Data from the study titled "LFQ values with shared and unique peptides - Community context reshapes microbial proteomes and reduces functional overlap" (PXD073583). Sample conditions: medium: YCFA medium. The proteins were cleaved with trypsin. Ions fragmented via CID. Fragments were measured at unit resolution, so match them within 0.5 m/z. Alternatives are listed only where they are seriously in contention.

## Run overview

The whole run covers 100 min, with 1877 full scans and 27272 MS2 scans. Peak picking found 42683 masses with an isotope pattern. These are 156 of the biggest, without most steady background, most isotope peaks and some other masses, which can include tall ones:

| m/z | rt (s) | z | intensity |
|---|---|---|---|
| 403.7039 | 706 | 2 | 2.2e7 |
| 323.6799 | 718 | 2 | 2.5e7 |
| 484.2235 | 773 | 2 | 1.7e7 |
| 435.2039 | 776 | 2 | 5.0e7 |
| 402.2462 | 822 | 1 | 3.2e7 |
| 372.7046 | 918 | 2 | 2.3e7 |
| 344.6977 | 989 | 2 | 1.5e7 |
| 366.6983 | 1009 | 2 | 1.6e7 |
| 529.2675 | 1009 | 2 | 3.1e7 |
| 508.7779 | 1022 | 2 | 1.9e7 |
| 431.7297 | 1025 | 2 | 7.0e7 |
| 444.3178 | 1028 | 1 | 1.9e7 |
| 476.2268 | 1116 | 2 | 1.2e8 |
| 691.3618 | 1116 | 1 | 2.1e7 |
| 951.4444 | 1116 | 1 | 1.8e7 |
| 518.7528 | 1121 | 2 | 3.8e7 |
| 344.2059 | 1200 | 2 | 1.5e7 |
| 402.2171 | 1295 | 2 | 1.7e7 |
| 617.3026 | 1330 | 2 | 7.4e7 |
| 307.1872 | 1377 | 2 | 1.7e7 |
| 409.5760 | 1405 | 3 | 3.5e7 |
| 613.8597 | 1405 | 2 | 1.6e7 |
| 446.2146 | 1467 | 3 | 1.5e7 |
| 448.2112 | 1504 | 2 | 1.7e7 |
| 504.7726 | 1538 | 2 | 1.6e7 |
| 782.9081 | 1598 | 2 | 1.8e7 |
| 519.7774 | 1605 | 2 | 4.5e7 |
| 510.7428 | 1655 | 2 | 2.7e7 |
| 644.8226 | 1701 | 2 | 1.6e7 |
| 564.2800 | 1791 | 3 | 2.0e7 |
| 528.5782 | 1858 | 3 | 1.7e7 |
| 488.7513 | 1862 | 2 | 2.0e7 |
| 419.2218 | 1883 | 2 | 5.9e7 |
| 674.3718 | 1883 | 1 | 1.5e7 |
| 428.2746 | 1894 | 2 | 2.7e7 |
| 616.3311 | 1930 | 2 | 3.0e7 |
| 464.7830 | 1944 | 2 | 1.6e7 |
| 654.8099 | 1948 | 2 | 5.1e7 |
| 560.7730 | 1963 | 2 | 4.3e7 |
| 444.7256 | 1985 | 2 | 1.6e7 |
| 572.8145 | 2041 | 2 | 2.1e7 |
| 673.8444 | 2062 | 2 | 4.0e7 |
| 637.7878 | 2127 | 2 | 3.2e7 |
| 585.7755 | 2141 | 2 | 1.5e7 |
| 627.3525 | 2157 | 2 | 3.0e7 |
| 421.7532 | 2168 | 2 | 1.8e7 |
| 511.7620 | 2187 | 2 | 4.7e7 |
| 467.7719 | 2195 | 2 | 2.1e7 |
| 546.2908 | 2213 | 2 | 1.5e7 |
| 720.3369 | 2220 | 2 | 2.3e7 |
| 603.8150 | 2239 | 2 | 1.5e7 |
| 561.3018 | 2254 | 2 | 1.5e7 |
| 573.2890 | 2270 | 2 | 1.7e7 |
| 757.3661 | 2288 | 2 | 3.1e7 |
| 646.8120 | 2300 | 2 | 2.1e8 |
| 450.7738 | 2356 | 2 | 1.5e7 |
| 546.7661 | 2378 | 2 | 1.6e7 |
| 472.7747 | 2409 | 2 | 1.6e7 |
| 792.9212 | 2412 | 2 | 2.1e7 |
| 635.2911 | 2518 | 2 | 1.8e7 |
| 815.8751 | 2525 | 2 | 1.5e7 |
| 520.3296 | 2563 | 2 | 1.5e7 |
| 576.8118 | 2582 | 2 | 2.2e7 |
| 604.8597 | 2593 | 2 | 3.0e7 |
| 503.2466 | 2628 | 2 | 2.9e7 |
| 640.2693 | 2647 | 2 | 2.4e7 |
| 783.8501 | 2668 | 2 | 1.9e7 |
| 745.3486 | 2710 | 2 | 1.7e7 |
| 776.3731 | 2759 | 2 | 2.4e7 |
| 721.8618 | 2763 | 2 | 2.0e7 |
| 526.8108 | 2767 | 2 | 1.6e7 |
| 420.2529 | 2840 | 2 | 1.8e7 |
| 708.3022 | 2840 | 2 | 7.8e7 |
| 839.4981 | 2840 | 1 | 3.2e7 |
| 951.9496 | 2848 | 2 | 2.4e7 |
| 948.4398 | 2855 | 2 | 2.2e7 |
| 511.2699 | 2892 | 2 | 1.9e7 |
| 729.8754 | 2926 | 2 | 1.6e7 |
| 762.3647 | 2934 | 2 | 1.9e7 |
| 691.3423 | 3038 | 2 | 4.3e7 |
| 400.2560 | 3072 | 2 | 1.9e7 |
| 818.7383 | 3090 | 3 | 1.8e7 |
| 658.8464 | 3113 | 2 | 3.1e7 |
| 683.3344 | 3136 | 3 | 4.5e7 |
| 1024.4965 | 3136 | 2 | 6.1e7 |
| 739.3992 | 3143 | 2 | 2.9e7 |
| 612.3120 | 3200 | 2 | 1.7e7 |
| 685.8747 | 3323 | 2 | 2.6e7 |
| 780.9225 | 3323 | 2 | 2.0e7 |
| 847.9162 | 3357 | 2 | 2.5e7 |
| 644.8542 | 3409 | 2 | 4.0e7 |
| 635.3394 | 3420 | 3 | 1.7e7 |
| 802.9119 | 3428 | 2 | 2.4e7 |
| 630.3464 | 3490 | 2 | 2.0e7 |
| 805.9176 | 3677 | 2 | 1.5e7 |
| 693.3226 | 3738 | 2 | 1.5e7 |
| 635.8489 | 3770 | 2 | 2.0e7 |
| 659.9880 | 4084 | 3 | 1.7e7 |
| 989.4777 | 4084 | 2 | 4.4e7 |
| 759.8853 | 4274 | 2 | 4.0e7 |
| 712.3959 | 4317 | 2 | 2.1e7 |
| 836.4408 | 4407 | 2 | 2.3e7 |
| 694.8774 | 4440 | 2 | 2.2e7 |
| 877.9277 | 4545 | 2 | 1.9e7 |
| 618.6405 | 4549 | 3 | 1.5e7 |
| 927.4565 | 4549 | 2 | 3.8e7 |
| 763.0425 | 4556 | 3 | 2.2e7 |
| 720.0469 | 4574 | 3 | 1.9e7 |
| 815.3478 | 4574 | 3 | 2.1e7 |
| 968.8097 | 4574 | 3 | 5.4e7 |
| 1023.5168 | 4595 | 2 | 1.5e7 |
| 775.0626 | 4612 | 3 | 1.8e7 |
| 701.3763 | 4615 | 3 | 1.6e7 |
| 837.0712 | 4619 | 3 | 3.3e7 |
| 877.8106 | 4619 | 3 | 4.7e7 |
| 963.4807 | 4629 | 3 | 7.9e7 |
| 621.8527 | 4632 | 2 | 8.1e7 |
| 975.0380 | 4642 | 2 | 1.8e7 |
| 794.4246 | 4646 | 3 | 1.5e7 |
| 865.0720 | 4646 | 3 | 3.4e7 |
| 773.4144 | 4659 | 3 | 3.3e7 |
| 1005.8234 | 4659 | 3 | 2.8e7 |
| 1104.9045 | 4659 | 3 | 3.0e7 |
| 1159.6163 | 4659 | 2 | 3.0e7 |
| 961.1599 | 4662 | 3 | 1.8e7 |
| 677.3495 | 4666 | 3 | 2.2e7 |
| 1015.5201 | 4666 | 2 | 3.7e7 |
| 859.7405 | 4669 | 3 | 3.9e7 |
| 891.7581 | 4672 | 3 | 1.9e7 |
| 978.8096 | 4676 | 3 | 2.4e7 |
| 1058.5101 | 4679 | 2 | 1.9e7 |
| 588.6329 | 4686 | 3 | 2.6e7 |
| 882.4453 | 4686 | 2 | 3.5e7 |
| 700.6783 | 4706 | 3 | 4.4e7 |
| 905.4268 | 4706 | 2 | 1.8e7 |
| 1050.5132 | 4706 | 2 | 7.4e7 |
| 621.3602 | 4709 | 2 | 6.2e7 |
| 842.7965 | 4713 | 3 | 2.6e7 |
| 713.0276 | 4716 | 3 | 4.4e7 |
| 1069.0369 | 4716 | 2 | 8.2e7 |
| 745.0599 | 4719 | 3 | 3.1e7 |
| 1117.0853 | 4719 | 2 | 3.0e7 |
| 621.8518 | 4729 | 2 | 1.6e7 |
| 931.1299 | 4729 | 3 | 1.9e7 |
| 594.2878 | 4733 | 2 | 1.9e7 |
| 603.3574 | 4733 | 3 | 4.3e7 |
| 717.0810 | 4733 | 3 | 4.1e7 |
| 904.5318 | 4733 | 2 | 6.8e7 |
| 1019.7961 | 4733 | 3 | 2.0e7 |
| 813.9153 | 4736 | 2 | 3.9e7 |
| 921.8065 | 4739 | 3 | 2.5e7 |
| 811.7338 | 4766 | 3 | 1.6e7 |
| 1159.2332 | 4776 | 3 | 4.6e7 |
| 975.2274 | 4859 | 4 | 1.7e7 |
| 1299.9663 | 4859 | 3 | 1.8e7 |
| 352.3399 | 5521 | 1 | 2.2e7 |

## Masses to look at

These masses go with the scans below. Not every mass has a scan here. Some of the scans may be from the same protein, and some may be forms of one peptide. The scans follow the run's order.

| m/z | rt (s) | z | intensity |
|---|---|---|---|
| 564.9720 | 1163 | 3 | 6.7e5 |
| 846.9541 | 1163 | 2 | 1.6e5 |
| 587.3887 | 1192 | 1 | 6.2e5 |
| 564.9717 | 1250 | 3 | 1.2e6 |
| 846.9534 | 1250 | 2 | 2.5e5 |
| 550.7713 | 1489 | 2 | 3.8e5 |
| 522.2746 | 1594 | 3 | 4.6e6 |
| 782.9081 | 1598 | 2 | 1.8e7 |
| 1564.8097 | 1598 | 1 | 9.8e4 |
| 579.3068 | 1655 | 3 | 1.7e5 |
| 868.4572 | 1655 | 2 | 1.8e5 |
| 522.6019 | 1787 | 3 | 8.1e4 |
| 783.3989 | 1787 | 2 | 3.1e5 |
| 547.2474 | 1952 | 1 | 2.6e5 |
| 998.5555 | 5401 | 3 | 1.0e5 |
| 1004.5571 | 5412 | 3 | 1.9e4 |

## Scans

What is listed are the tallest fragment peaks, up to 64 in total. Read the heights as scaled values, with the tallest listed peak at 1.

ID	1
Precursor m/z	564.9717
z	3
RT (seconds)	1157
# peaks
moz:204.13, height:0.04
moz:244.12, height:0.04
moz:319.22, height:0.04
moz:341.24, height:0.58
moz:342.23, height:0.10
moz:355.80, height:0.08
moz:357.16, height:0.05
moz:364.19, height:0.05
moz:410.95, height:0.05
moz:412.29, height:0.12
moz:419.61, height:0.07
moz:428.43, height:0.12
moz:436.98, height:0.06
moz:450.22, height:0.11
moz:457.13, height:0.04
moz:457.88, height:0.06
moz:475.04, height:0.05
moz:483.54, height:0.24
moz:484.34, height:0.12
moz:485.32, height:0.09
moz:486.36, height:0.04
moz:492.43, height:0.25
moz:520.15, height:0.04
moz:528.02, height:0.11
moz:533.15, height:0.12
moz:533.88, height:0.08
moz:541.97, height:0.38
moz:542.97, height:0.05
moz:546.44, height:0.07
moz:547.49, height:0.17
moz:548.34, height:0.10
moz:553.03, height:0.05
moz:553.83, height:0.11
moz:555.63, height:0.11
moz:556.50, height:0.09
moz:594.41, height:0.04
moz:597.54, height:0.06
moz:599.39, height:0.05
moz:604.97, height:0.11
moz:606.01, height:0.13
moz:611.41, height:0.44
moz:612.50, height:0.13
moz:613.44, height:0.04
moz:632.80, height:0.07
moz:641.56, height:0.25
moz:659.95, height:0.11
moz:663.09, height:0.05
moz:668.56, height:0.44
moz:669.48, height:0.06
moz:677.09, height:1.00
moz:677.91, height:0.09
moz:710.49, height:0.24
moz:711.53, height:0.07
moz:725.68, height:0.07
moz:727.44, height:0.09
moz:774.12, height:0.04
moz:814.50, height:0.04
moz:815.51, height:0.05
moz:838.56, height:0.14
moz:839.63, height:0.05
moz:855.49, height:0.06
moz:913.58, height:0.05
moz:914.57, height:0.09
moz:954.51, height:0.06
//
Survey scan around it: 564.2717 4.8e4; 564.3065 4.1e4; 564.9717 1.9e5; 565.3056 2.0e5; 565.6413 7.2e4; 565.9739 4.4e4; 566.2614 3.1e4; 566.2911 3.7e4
Candidate: KDIQNQQQVQAAPPK
P(correct): 0.99
Competing matches: none close
Source protein: Zinc-ribbon domain-containing protein (SAMN02745229_02999, A0A1M6AQR2, Butyrivibrio fibrisolvens)
Identified fragments:
b12²⁺ 677.09
y3 341.24
y6 611.41
b9²⁺ 541.97
b8²⁺ 492.43
b11²⁺ 641.56
y7 710.49
y8 838.56
b10²⁺ 606.01
y6 isotope 612.50
y4 412.29
b7²⁺ 428.43
y11²⁺ 604.97
b6 727.44
y7²⁺ 355.80
y7 isotope 711.53
b7 855.49
b5 599.39
y8 isotope 839.63
y6-NH3 594.41

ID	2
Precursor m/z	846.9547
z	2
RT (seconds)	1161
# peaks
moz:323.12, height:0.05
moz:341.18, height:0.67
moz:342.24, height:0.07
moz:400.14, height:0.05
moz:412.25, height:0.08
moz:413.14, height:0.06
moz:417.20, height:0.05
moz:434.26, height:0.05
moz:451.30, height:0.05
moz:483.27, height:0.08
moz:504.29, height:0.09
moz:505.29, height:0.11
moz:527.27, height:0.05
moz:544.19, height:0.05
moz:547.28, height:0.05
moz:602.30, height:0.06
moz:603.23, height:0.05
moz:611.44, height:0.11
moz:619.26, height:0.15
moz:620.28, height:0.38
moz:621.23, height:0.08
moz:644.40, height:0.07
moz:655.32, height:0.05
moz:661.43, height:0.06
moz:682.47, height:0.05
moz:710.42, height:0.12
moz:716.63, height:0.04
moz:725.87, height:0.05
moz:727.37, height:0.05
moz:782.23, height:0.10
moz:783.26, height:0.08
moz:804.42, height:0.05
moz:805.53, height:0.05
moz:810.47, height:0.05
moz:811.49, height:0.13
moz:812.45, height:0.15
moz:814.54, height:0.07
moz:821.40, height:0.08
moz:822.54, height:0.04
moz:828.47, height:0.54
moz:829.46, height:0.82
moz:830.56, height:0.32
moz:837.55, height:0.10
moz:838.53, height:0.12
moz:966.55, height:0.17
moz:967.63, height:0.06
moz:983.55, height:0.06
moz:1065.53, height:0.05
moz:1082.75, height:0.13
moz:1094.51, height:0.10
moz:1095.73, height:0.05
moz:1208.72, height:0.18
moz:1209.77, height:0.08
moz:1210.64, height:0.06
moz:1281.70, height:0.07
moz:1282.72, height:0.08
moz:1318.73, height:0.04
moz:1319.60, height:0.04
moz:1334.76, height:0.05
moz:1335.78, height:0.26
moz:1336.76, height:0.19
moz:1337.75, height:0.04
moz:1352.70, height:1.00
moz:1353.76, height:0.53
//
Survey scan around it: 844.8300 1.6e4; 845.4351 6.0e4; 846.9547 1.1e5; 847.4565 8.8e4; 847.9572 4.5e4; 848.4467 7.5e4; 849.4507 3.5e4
Same neutral mass as scan 1, at another charge and at about the same time. Shared peaks include that scan's b6, y3, y4, y6 and y8.
Candidate: KDIQNQQQVQAAPPK
P(correct): 0.99
Competing matches: none close
Source protein: Zinc-ribbon domain-containing protein (SAMN02745229_02999, A0A1M6AQR2, Butyrivibrio fibrisolvens)
Identified fragments:
b12 1352.70
y3 341.18
b12 isotope 1353.76
b12-NH3 1335.78
y11 1208.72
y9 966.55
b9 1082.75
y8 838.53
y7 or b6-NH3 710.42
y6 611.44
y10 1094.51
b7-H2O 837.55
y4 412.25
y11 isotope 1209.77
y8-NH3 821.40
y5 483.27
b11 1281.70
b8 983.55
y9 isotope 967.63
b9-NH3 1065.53
b6 727.37
b12-H2O 1334.76
y12-H2O 1318.73
y8-NH3 isotope 822.54

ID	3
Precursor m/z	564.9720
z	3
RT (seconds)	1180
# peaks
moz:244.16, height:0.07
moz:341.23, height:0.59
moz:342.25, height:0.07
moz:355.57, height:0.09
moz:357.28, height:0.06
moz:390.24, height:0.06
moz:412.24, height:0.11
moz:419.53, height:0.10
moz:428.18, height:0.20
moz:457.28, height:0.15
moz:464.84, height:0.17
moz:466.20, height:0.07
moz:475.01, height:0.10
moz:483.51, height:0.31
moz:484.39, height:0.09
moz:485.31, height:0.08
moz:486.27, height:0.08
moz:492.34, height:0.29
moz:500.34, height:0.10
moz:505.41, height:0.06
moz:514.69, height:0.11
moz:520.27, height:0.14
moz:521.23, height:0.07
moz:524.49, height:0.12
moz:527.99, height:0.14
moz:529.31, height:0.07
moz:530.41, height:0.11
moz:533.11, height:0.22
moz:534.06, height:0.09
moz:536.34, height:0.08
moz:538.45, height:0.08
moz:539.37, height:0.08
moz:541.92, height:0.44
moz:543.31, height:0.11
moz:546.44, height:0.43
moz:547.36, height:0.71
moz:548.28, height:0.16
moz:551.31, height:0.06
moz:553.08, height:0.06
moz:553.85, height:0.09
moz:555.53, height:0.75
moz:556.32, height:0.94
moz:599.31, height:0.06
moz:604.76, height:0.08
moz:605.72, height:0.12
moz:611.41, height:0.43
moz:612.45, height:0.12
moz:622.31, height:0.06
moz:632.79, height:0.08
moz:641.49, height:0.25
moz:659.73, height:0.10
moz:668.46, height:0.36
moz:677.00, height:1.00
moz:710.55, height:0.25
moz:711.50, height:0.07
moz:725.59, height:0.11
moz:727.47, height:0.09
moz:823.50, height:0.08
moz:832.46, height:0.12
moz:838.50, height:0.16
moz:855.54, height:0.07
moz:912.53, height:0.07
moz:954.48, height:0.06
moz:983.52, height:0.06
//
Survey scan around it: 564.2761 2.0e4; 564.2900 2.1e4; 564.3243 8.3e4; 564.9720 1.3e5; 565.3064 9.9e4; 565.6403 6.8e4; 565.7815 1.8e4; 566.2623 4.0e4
Same neutral mass as scan 2, in a different charge state and at about the same time. The peaks in common include scan 2's b6, b8, y3, y4, y6 and y8.
Candidate: KDIQNQQQVQAAPPK
P(correct): 0.99
Competing matches: none close
Source protein: Zinc-ribbon domain-containing protein (SAMN02745229_02999, A0A1M6AQR2, Butyrivibrio fibrisolvens)
Identified fragments:
b12²⁺ 677.00
y3 341.23
b9²⁺ 541.92
y6 611.41
b8²⁺ 492.34
b11²⁺ 641.49
y7 710.55
b7²⁺ 428.18
y8 838.50
a4 457.28
y6 isotope 612.45
b10²⁺ 605.72
y4 412.24
y13²⁺ or b13²⁺ 725.59
b6 727.47
b7 855.54
y7 isotope 711.50
b8 983.52
b3 357.28
b5 599.31

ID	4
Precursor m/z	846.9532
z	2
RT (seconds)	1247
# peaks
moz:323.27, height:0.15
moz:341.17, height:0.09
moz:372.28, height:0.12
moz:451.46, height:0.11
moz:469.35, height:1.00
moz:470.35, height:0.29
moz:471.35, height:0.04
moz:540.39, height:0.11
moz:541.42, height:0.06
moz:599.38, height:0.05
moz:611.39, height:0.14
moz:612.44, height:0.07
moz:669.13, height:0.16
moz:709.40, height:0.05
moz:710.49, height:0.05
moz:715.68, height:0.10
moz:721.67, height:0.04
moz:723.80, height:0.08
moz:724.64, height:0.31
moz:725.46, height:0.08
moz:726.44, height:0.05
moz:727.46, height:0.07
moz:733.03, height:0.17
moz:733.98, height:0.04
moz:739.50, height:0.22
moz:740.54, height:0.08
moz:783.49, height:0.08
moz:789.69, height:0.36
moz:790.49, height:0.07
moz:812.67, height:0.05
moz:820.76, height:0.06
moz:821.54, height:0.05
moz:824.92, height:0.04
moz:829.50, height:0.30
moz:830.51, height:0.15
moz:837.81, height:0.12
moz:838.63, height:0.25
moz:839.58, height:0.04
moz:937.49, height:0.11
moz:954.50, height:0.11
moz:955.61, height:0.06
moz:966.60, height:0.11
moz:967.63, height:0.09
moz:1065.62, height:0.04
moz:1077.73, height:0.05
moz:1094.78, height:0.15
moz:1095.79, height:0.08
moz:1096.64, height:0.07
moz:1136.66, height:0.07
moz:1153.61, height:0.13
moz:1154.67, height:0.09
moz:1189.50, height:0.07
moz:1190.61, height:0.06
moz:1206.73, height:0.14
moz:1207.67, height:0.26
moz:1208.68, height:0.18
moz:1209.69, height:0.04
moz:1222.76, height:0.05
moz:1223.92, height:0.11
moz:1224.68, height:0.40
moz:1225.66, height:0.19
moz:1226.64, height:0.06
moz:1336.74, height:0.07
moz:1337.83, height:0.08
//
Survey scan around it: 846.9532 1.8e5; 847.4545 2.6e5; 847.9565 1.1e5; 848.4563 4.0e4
Candidate: DIQNQQQVQAAPPKK
P(correct): 0.99
Competing matches: none close
Source protein: Zinc-ribbon domain-containing protein (SAMN02745229_02999, A0A1M6AQR2, Butyrivibrio fibrisolvens)
Identified fragments:
y4 469.35
b11 1224.68
y14²⁺ 789.69
y4 isotope 470.35
b11-NH3 1207.67
y7 739.50
b11 isotope 1225.66
b11-NH3 isotope 1208.68
y13²⁺ 733.03
y12²⁺ 669.13
y10 1094.78
y6 611.39
b10 1153.61
parent-H2O²⁺ 837.81
y3 372.28
y5 540.39
b8 954.50
y9 966.60
b8-NH3 937.49
y9 isotope 967.63
b10 isotope 1154.67
y10 isotope 1095.79
y7 isotope 740.54
y12 1336.74
y6 isotope 612.44
b6 727.46
b10-NH3 1136.66
b8 isotope 955.61
b6-H2O 709.40
y10-NH3 1077.73
b5 599.38
y11 1222.76
b9-NH3 1065.62

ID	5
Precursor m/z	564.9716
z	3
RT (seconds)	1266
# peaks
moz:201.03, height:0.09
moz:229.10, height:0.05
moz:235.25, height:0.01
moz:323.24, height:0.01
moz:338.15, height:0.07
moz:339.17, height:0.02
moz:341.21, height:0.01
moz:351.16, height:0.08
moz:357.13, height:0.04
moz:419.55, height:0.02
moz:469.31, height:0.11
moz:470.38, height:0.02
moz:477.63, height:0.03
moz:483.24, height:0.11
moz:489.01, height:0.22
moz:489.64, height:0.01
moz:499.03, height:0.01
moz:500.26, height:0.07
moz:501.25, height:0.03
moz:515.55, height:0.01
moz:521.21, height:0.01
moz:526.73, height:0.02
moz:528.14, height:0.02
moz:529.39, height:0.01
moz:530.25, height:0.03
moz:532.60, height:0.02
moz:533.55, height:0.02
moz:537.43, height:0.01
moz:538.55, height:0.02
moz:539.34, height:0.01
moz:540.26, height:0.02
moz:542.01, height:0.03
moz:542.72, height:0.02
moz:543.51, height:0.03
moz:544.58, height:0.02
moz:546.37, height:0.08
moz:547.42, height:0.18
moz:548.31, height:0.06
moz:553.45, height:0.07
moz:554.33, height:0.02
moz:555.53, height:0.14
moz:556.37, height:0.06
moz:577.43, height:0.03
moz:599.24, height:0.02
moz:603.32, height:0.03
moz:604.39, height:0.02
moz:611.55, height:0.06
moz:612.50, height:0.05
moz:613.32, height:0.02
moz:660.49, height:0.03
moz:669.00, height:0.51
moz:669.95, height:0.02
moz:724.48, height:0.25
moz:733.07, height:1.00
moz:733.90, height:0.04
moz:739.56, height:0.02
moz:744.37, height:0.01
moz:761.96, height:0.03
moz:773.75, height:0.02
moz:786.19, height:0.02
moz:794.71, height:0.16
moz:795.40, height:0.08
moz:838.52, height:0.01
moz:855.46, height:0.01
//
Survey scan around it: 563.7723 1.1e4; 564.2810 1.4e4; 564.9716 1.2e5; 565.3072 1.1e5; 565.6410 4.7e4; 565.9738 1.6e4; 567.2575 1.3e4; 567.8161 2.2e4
The same neutral mass as scan 4, in a different charge state and at about the same time. The peaks in common include that scan's y4, y5, y12²⁺ and y13²⁺.
Candidate: DIQNQQQVQAAPPKK
P(correct): 0.99
Competing matches: none close
Source protein: Zinc-ribbon domain-containing protein (SAMN02745229_02999, A0A1M6AQR2, Butyrivibrio fibrisolvens)
Identified fragments:
y13²⁺ 733.07
y12²⁺ 669.00
y13³⁺ 489.01
y4 469.31
a2 201.03
b2 229.10
b3 357.13
b10²⁺ 577.43
y5 540.26
y4 isotope 470.38

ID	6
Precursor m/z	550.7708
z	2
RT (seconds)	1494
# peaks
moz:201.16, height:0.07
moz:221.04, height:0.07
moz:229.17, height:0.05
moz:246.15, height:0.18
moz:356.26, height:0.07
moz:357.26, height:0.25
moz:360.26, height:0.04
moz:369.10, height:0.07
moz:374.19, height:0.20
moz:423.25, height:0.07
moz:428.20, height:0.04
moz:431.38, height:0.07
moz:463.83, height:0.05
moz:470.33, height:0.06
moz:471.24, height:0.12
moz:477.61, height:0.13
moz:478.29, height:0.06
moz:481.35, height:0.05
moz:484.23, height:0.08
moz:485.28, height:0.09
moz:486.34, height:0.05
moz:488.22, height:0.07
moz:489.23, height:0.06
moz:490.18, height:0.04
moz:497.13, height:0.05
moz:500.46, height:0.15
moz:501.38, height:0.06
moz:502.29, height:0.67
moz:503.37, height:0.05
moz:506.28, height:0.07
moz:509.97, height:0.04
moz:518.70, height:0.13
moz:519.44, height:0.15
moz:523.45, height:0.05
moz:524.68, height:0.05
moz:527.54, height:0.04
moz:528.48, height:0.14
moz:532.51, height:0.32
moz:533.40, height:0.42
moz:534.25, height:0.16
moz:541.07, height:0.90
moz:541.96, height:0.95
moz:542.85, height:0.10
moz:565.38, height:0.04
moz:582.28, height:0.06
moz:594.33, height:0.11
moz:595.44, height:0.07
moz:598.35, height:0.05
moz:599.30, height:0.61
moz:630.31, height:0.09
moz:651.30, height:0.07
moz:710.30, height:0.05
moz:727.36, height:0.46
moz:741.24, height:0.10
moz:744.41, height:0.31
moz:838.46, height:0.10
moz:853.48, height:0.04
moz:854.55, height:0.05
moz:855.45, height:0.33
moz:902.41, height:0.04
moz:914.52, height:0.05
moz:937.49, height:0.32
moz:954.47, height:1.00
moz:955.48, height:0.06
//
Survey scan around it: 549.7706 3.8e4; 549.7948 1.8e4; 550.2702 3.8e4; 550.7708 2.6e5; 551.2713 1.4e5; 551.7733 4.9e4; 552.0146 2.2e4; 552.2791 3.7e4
Compared with scan 4, this peptide measures about 592.36 Da lighter. Shared peaks include that scan's b5, b6 and b8. Shifted by that mass: that scan's y9 to 374.19 (y3 here), y10 to 502.29 (y4 here), y11 to 630.31 (y5 here), y12 to 744.41 (y6 here).
Candidate: DIQNQQQVQ
P(correct): 0.99
Competing matches: none close
Source protein: Zinc-ribbon domain-containing protein (SAMN02745229_02999, A0A1M6AQR2, Butyrivibrio fibrisolvens)
Identified fragments:
b8 954.47
parent-H2O²⁺ 541.96
y4 502.29
b5 599.30
b6 727.36
b7 855.45
b8-NH3 937.49
y6 744.41
b3 357.26
y3 374.19
y2 246.15
b4 471.24
b7-NH3 838.46
y5 630.31
y4-NH3 485.28
y3-H2O 356.26
a2 201.16
b5-NH3 582.28
b8 isotope 955.48
b6-NH3 710.30
y4 isotope 503.37

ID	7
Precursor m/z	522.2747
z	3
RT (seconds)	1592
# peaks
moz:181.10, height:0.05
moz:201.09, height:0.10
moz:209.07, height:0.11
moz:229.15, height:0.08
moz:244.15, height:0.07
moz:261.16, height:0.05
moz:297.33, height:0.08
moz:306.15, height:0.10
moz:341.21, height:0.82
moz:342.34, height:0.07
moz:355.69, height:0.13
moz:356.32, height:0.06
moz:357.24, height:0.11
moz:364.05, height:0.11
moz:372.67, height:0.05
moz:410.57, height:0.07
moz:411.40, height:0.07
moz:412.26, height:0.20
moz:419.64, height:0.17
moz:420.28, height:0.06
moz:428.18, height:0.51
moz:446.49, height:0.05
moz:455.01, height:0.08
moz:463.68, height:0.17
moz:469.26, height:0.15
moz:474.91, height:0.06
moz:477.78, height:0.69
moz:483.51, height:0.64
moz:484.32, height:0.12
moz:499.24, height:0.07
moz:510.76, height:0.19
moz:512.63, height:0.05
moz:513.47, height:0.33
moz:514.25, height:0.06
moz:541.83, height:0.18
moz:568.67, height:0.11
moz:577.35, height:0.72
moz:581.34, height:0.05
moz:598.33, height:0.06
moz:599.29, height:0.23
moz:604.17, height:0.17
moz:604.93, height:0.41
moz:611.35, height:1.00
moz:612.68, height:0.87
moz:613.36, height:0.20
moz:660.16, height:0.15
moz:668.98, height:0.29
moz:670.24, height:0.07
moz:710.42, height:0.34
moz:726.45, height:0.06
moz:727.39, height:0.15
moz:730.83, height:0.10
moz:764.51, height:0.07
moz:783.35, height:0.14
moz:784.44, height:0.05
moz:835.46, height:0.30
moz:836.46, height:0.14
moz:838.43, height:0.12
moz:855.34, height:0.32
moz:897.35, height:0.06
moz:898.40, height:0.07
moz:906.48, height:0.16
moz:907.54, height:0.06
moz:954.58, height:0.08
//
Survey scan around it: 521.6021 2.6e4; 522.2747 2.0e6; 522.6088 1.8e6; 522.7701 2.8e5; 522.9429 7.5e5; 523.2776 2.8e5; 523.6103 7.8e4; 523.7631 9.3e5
Compared with scan 4, this peptide measures about 128.09 Da lighter. The peaks in common include that scan's b5, b6 and b8. Shifted by that mass: scan 4's y3 to 244.15 (y2 here), y4 to 341.21 (y3 here), y5 to 412.26 (y4 here), y7 to 611.35 (y6 here), y9 to 838.43 (y8 here).
Candidate: DIQNQQQVQAAPPK
P(correct): 0.99
Competing matches: none close
Source protein: Zinc-ribbon domain-containing protein (SAMN02745229_02999, A0A1M6AQR2, Butyrivibrio fibrisolvens)
Identified fragments:
y6 611.35
b11²⁺ 612.68
y3 341.21
b10²⁺ 577.35
b8²⁺ 477.78
y9²⁺ or y5 483.51
b7²⁺ 428.18
y11²⁺ 604.93
y7 710.42
b7 855.34
y12²⁺ 668.98
b5 599.29
y4 412.26
b9²⁺ 541.83
b6 727.39
y7²⁺ 355.69
y8 838.43
b3 357.24
y6²⁺ 306.15
a2 201.09
b8 954.58
b2 229.15
y2 244.15
b5-H2O 581.34

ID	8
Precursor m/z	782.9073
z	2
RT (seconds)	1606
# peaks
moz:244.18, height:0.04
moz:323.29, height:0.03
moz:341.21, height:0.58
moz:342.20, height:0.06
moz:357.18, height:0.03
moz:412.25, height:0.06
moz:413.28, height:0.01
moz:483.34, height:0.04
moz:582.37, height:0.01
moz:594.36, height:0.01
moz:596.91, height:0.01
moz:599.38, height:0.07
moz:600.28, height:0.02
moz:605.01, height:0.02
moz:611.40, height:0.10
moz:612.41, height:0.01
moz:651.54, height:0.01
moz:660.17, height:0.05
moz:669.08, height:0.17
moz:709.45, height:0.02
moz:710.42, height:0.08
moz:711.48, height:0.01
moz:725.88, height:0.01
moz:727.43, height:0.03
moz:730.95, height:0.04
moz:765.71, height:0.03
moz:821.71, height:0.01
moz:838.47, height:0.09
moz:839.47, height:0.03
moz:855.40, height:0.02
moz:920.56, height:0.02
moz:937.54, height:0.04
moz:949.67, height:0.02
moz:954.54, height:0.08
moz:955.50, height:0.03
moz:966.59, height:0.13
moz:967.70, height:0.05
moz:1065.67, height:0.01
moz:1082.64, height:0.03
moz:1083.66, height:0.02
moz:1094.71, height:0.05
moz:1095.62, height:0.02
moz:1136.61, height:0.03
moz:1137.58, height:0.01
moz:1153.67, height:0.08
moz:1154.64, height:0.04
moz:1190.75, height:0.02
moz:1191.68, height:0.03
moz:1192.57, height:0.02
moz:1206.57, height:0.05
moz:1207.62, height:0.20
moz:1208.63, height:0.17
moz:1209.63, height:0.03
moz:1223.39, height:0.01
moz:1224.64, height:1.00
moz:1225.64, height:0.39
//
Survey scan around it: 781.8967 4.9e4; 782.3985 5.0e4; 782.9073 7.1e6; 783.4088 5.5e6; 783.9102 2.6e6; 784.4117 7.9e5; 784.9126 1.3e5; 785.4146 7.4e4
The same neutral mass as scan 7, at another charge and at about the same time. Recurring here: scan 7's b8, y2, y3, y4, y6, y7, y8 and y12²⁺.
Candidate: DIQNQQQVQAAPPK
P(correct): 0.99
Competing matches: none close
Source protein: Zinc-ribbon domain-containing protein (SAMN02745229_02999, A0A1M6AQR2, Butyrivibrio fibrisolvens)
Identified fragments:
b11 1224.64
y3 341.21
b11 isotope 1225.64
b11-NH3 1207.62
y11 1208.63
y12²⁺ 669.08
y9 966.59
y6 611.40
y8 838.47
b10 1153.67
y7 710.42
b8 954.54
b5 599.38
y4 412.25
b11-H2O 1206.57
y10 1094.71
y9 isotope 967.70
y2 244.18
y5 483.34
b8-NH3 937.54
b10 isotope 1154.64
y11 isotope 1209.63
b9 1082.64
b8 isotope 955.50
b6 727.43
y3-H2O 323.29
b10-NH3 1136.61
b3 357.18
y11-NH3 1191.68
y8 isotope 839.47
y9-NH3 949.67
b9 isotope 1083.66
y11-NH3 isotope 1192.57
b7 855.40
y10 isotope 1095.62
b5 isotope 600.28
y7 isotope 711.48
y6 isotope 612.41
b10-NH3 isotope 1137.58
y4 isotope 413.28

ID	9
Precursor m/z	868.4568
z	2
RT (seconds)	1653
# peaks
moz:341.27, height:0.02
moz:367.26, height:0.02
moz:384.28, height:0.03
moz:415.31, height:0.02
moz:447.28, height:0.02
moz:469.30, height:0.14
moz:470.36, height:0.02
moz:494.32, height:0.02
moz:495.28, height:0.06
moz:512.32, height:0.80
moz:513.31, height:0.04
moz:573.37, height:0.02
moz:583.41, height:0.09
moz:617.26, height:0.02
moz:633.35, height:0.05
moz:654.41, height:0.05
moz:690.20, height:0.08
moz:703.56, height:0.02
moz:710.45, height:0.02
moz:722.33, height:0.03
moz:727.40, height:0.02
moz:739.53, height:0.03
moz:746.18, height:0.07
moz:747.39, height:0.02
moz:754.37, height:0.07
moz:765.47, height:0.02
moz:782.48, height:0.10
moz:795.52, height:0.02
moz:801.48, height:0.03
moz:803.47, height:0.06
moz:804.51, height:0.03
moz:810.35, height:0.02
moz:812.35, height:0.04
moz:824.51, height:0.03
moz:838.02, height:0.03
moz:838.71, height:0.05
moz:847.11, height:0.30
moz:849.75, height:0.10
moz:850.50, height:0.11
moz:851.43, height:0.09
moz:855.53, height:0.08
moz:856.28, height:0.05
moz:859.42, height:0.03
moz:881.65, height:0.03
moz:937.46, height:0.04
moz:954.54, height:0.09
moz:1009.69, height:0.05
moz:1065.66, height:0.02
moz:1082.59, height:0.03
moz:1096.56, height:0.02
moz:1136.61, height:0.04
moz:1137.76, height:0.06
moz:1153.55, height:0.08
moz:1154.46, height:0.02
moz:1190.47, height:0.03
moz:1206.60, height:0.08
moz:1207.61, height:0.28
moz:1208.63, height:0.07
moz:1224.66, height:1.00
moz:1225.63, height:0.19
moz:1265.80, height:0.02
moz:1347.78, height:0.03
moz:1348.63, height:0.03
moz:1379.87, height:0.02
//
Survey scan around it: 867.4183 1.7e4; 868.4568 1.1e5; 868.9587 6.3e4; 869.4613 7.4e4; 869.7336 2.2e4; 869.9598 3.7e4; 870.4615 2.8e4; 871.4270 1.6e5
Compared with scan 4, the neutral mass is about 43.01 Da heavier. The peaks in common include scan 4's b6, b8, b10 and b11. Moved by the same mass: scan 4's y3 to 415.31, y4 to 512.32, y5 to 583.41, y6 to 654.41, y7 to 782.48.
Candidate: DIQNQQQVQAAPPK[+43.0058]K
P(correct): 0.85
Competing matches: anything else [0.15]
Source protein: Zinc-ribbon domain-containing protein (SAMN02745229_02999, A0A1M6AQR2, Butyrivibrio fibrisolvens)
Identified fragments:
b11 1224.66
y4 512.32
b11-NH3 1207.61
b11 isotope 1225.63
y7 782.48
y5 583.41
b8 954.54
b7 855.53
b10 1153.55
b11-H2O 1206.60
b11-NH3 isotope 1208.63
y4-NH3 495.28
y10 1137.76
y6 654.41
y9 1009.69
y4 isotope 513.31
b8-NH3 937.46
b10-NH3 1136.61
b9 1082.59
y8 881.65
y7-NH3 765.47
y4-H2O 494.32
b6 727.40
b9-NH3 1065.66
b10 isotope 1154.46
y3 415.31
b6-NH3 710.45

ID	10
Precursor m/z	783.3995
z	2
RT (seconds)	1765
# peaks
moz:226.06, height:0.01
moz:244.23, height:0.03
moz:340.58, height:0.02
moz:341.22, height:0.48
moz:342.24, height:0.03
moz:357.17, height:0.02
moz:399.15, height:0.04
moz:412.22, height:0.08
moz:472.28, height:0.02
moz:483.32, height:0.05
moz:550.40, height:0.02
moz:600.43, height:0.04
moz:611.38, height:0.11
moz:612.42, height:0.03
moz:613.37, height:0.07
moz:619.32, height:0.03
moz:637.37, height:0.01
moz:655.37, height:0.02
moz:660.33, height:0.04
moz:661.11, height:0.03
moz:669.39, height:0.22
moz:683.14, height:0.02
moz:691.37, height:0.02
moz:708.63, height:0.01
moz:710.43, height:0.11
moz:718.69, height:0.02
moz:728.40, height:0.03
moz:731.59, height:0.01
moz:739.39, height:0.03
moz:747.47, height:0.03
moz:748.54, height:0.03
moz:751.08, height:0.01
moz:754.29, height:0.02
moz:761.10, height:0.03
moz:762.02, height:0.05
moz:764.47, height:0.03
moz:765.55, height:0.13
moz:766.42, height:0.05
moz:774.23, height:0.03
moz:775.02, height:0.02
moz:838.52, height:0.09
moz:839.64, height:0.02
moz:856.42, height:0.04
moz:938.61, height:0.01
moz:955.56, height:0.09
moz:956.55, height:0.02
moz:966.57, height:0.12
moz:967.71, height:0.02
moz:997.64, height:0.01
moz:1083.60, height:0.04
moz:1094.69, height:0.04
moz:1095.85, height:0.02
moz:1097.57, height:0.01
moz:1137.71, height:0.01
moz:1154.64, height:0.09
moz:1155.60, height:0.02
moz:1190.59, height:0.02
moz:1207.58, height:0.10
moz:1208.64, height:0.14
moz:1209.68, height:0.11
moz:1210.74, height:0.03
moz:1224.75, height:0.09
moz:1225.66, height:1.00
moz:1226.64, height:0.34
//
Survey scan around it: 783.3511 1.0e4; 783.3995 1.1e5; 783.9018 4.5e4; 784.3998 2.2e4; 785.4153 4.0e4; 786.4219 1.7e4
Relative to scan 7, this peptide measures about 0.98 Da heavier. Recurring here: scan 7's y2, y3, y4, y6, y7, y8 and y12²⁺.
Candidate: DIQN[+0.9840]QQQVQAAPPK
P(correct): 0.95
Competing matches: none close
Source protein: Zinc-ribbon domain-containing protein (SAMN02745229_02999, A0A1M6AQR2, Butyrivibrio fibrisolvens)
Identified fragments:
b11 1225.66
y3 341.22
b11 isotope 1226.64
y12²⁺ 669.39
b11-NH3 1208.64
y9 966.57
y6 611.38
y11 1209.68
y7 710.43
b11-H2O 1207.58
y8 838.52
b8 955.56
b10 1154.64
y4 412.22
y5 483.32
b7 856.42
b9 1083.60
y10 1094.69
b5 600.43
y11 isotope 1210.74
b6 728.40
y2 244.23
y6 isotope 612.42
y8 isotope 839.64
y9 isotope 967.71
b10 isotope 1155.60
b8 isotope 956.55
y10 isotope 1095.85

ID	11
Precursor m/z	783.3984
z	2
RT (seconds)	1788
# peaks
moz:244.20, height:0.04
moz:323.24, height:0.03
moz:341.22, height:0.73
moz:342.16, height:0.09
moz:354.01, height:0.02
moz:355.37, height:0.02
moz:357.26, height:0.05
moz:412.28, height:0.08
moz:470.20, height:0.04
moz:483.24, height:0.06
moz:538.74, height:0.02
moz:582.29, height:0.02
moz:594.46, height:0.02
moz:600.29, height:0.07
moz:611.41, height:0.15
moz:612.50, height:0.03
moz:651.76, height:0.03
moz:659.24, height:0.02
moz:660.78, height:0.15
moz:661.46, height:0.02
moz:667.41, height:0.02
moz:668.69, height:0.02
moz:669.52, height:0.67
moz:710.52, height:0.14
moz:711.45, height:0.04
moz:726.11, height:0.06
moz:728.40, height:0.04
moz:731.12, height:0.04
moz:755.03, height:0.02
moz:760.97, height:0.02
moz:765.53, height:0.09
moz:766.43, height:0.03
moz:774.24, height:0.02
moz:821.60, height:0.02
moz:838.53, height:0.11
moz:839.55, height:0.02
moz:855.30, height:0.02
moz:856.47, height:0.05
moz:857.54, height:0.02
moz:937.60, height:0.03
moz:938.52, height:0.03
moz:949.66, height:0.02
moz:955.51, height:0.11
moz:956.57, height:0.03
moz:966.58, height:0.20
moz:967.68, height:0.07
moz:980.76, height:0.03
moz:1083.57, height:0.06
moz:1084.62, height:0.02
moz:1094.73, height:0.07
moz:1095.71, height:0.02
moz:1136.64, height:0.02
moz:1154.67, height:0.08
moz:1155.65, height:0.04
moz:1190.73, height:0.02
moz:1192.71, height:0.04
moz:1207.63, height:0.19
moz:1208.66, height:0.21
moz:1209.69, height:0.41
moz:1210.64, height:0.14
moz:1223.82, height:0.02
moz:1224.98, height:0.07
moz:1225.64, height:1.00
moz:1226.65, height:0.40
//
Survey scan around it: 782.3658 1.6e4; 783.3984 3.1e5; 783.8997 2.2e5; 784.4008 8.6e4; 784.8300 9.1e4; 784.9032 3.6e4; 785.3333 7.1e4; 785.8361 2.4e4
Same precursor as scan 10 and at about the same time. Shared peaks include scan 10's y5, y6, y7, y8, y9, y10, y11 and y12²⁺.
Candidate: DIQN[+0.9840]QQQVQAAPPK
P(correct): 0.80
Competing matches: DIQNQ[+0.9840]QQVQAAPPK [0.15]
Source protein: Zinc-ribbon domain-containing protein (SAMN02745229_02999, A0A1M6AQR2, Butyrivibrio fibrisolvens)
Identified fragments for the leading candidate:
b11 1225.64
y3 341.22
y12²⁺ 669.52
y11 1209.69
b11 isotope 1226.65
b11-NH3 1208.66
y9 966.58
b11-H2O 1207.63
y6 611.41
y7 710.52
y11 isotope 1210.64
y8 838.53
b8 955.51
b10 1154.67
y4 412.28
y9 isotope 967.68
b5 600.29
y10 1094.73
y5 483.24
b9 1083.57
y13²⁺ 726.11
b7 856.47
b3 357.26
b6 728.40
y2 244.20
b10 isotope 1155.65
y11-NH3 1192.71
b8-NH3 938.52
b8 isotope 956.57
b8-H2O 937.60
y6 isotope 612.50
y3-H2O 323.24
y6-NH3 594.46
b9 isotope 1084.62
y9-NH3 949.66
y8-NH3 821.60
b10-H2O 1136.64
b5-H2O 582.29
y10 isotope 1095.71
b7 isotope 857.54

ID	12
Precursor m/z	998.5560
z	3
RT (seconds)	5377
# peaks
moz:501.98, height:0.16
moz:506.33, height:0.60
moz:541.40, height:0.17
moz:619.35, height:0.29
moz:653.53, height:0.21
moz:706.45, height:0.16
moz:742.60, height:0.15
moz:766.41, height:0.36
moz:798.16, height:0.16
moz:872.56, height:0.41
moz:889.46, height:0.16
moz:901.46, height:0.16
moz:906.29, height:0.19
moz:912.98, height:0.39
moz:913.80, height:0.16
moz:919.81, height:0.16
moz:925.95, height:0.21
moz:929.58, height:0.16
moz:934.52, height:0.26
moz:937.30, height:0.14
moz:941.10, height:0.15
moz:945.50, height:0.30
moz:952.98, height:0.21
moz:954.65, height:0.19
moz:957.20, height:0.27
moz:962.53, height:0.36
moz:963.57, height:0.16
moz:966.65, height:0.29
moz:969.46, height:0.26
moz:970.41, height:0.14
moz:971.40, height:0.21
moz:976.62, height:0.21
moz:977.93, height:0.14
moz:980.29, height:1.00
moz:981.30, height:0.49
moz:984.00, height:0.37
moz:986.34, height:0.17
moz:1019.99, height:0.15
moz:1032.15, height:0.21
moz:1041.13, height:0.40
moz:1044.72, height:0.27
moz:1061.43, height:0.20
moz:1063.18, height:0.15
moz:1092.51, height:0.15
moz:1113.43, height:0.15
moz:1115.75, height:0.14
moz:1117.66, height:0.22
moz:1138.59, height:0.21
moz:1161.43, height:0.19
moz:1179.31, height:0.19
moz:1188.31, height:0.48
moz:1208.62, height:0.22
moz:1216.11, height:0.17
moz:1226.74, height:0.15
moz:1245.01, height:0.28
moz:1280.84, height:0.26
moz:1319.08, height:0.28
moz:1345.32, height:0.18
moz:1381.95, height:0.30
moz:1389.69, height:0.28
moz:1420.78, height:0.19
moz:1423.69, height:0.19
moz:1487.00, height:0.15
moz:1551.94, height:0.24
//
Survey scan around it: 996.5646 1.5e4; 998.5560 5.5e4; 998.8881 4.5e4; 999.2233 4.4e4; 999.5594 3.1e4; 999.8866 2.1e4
Candidate: LSTIVEVFMFITGILLTAMFFLPVYK
P(correct): 0.90
Competing matches: none close
Source protein: Zinc-ribbon domain-containing protein (SAMN02745229_02999, A0A1M6AQR2, Butyrivibrio fibrisolvens)
Identified fragments:
y4 506.33
b21²⁺ 1188.31
b19²⁺ 1041.13
y6 766.41
b12 1381.95
y5 619.35
b18-H2O²⁺ 966.65
b22²⁺ 1245.01
y8 1044.72
b11 1280.84
b14 1551.94
b19-H2O²⁺ 1032.15
b21-H2O²⁺ 1179.31
b8 or b16²⁺ 889.46
b7 742.60
y9 1115.75

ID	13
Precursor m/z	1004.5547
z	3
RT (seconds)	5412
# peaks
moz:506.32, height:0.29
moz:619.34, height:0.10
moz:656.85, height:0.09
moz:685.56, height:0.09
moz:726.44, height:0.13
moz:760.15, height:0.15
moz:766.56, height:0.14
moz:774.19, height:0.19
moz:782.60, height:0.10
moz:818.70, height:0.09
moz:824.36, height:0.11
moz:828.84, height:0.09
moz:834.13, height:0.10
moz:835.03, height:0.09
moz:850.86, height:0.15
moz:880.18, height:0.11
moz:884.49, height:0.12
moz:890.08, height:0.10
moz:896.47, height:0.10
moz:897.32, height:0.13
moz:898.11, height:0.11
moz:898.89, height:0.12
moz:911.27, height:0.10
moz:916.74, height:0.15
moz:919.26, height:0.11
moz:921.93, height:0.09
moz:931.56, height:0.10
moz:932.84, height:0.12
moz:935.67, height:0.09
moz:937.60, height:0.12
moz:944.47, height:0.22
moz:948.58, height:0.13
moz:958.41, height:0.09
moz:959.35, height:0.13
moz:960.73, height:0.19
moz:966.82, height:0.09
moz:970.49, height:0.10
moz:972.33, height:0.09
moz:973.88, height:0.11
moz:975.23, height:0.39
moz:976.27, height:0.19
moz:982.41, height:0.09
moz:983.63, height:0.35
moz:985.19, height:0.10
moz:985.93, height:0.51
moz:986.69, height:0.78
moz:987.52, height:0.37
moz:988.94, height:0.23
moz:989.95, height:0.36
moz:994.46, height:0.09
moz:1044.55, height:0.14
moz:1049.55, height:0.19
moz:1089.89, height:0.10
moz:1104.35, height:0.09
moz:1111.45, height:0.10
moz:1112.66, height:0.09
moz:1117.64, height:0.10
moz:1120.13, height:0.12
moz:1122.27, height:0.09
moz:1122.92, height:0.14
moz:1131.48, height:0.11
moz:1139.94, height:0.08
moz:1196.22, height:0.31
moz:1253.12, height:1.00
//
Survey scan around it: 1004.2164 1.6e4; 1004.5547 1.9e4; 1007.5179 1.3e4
Candidate: LSTIVEVFM[+15.9949]FITGILLTAMFFLPVYK with an M+2 precursor
P(correct): 0.60
Competing matches: anything else [0.40]
Source protein: Zinc-ribbon domain-containing protein (SAMN02745229_02999, A0A1M6AQR2, Butyrivibrio fibrisolvens), if the peptide is right
Identified fragments:
b22²⁺ 1253.12
b18²⁺ 983.63
b21²⁺ 1196.22
y4 506.32
y8 1044.55
y6 766.56
b20²⁺ 1122.92
y5 619.34
y7-NH3 896.47

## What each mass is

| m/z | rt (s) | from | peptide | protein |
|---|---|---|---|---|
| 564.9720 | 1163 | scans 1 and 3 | KDIQNQQQVQAAPPK | Zinc-ribbon domain-containing protein (A0A1M6AQR2) |
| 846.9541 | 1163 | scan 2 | KDIQNQQQVQAAPPK | Zinc-ribbon domain-containing protein (A0A1M6AQR2) |
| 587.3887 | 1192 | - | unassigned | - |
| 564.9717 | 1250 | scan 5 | DIQNQQQVQAAPPKK | Zinc-ribbon domain-containing protein (A0A1M6AQR2) |
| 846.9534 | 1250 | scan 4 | DIQNQQQVQAAPPKK | Zinc-ribbon domain-containing protein (A0A1M6AQR2) |
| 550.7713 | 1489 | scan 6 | DIQNQQQVQ | Zinc-ribbon domain-containing protein (A0A1M6AQR2) |
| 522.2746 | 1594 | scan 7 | DIQNQQQVQAAPPK | Zinc-ribbon domain-containing protein (A0A1M6AQR2) |
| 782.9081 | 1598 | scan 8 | DIQNQQQVQAAPPK | Zinc-ribbon domain-containing protein (A0A1M6AQR2) |
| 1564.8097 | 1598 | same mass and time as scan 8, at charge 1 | DIQNQQQVQAAPPK | Zinc-ribbon domain-containing protein (A0A1M6AQR2) |
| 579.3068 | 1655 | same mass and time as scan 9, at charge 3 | DIQNQQQVQAAPPK[+43.0058]K | Zinc-ribbon domain-containing protein (A0A1M6AQR2) |
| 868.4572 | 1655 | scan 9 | DIQNQQQVQAAPPK[+43.0058]K | Zinc-ribbon domain-containing protein (A0A1M6AQR2) |
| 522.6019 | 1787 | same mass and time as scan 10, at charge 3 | DIQN[+0.9840]QQQVQAAPPK | Zinc-ribbon domain-containing protein (A0A1M6AQR2) |
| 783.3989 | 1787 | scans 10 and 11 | DIQN[+0.9840]QQQVQAAPPK | Zinc-ribbon domain-containing protein (A0A1M6AQR2) |
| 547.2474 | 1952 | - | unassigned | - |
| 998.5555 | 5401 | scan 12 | LSTIVEVFMFITGILLTAMFFLPVYK | Zinc-ribbon domain-containing protein (A0A1M6AQR2) |
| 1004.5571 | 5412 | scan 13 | LSTIVEVFM[+15.9949]FITGILLTAMFFLPVYK with an M+2 precursor (uncertain) | Zinc-ribbon domain-containing protein (A0A1M6AQR2), if the peptide is right |

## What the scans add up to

- Scans 1, 2, 3, 4, 5, 6, 7, 8, 9, 10, 11 and 12: 5 peptides of Zinc-ribbon domain-containing protein (SAMN02745229_02999, A0A1M6AQR2, Butyrivibrio fibrisolvens). These scans cover residues 4-19 and 23-48 of its 412 residues. Scan 13 may belong here too.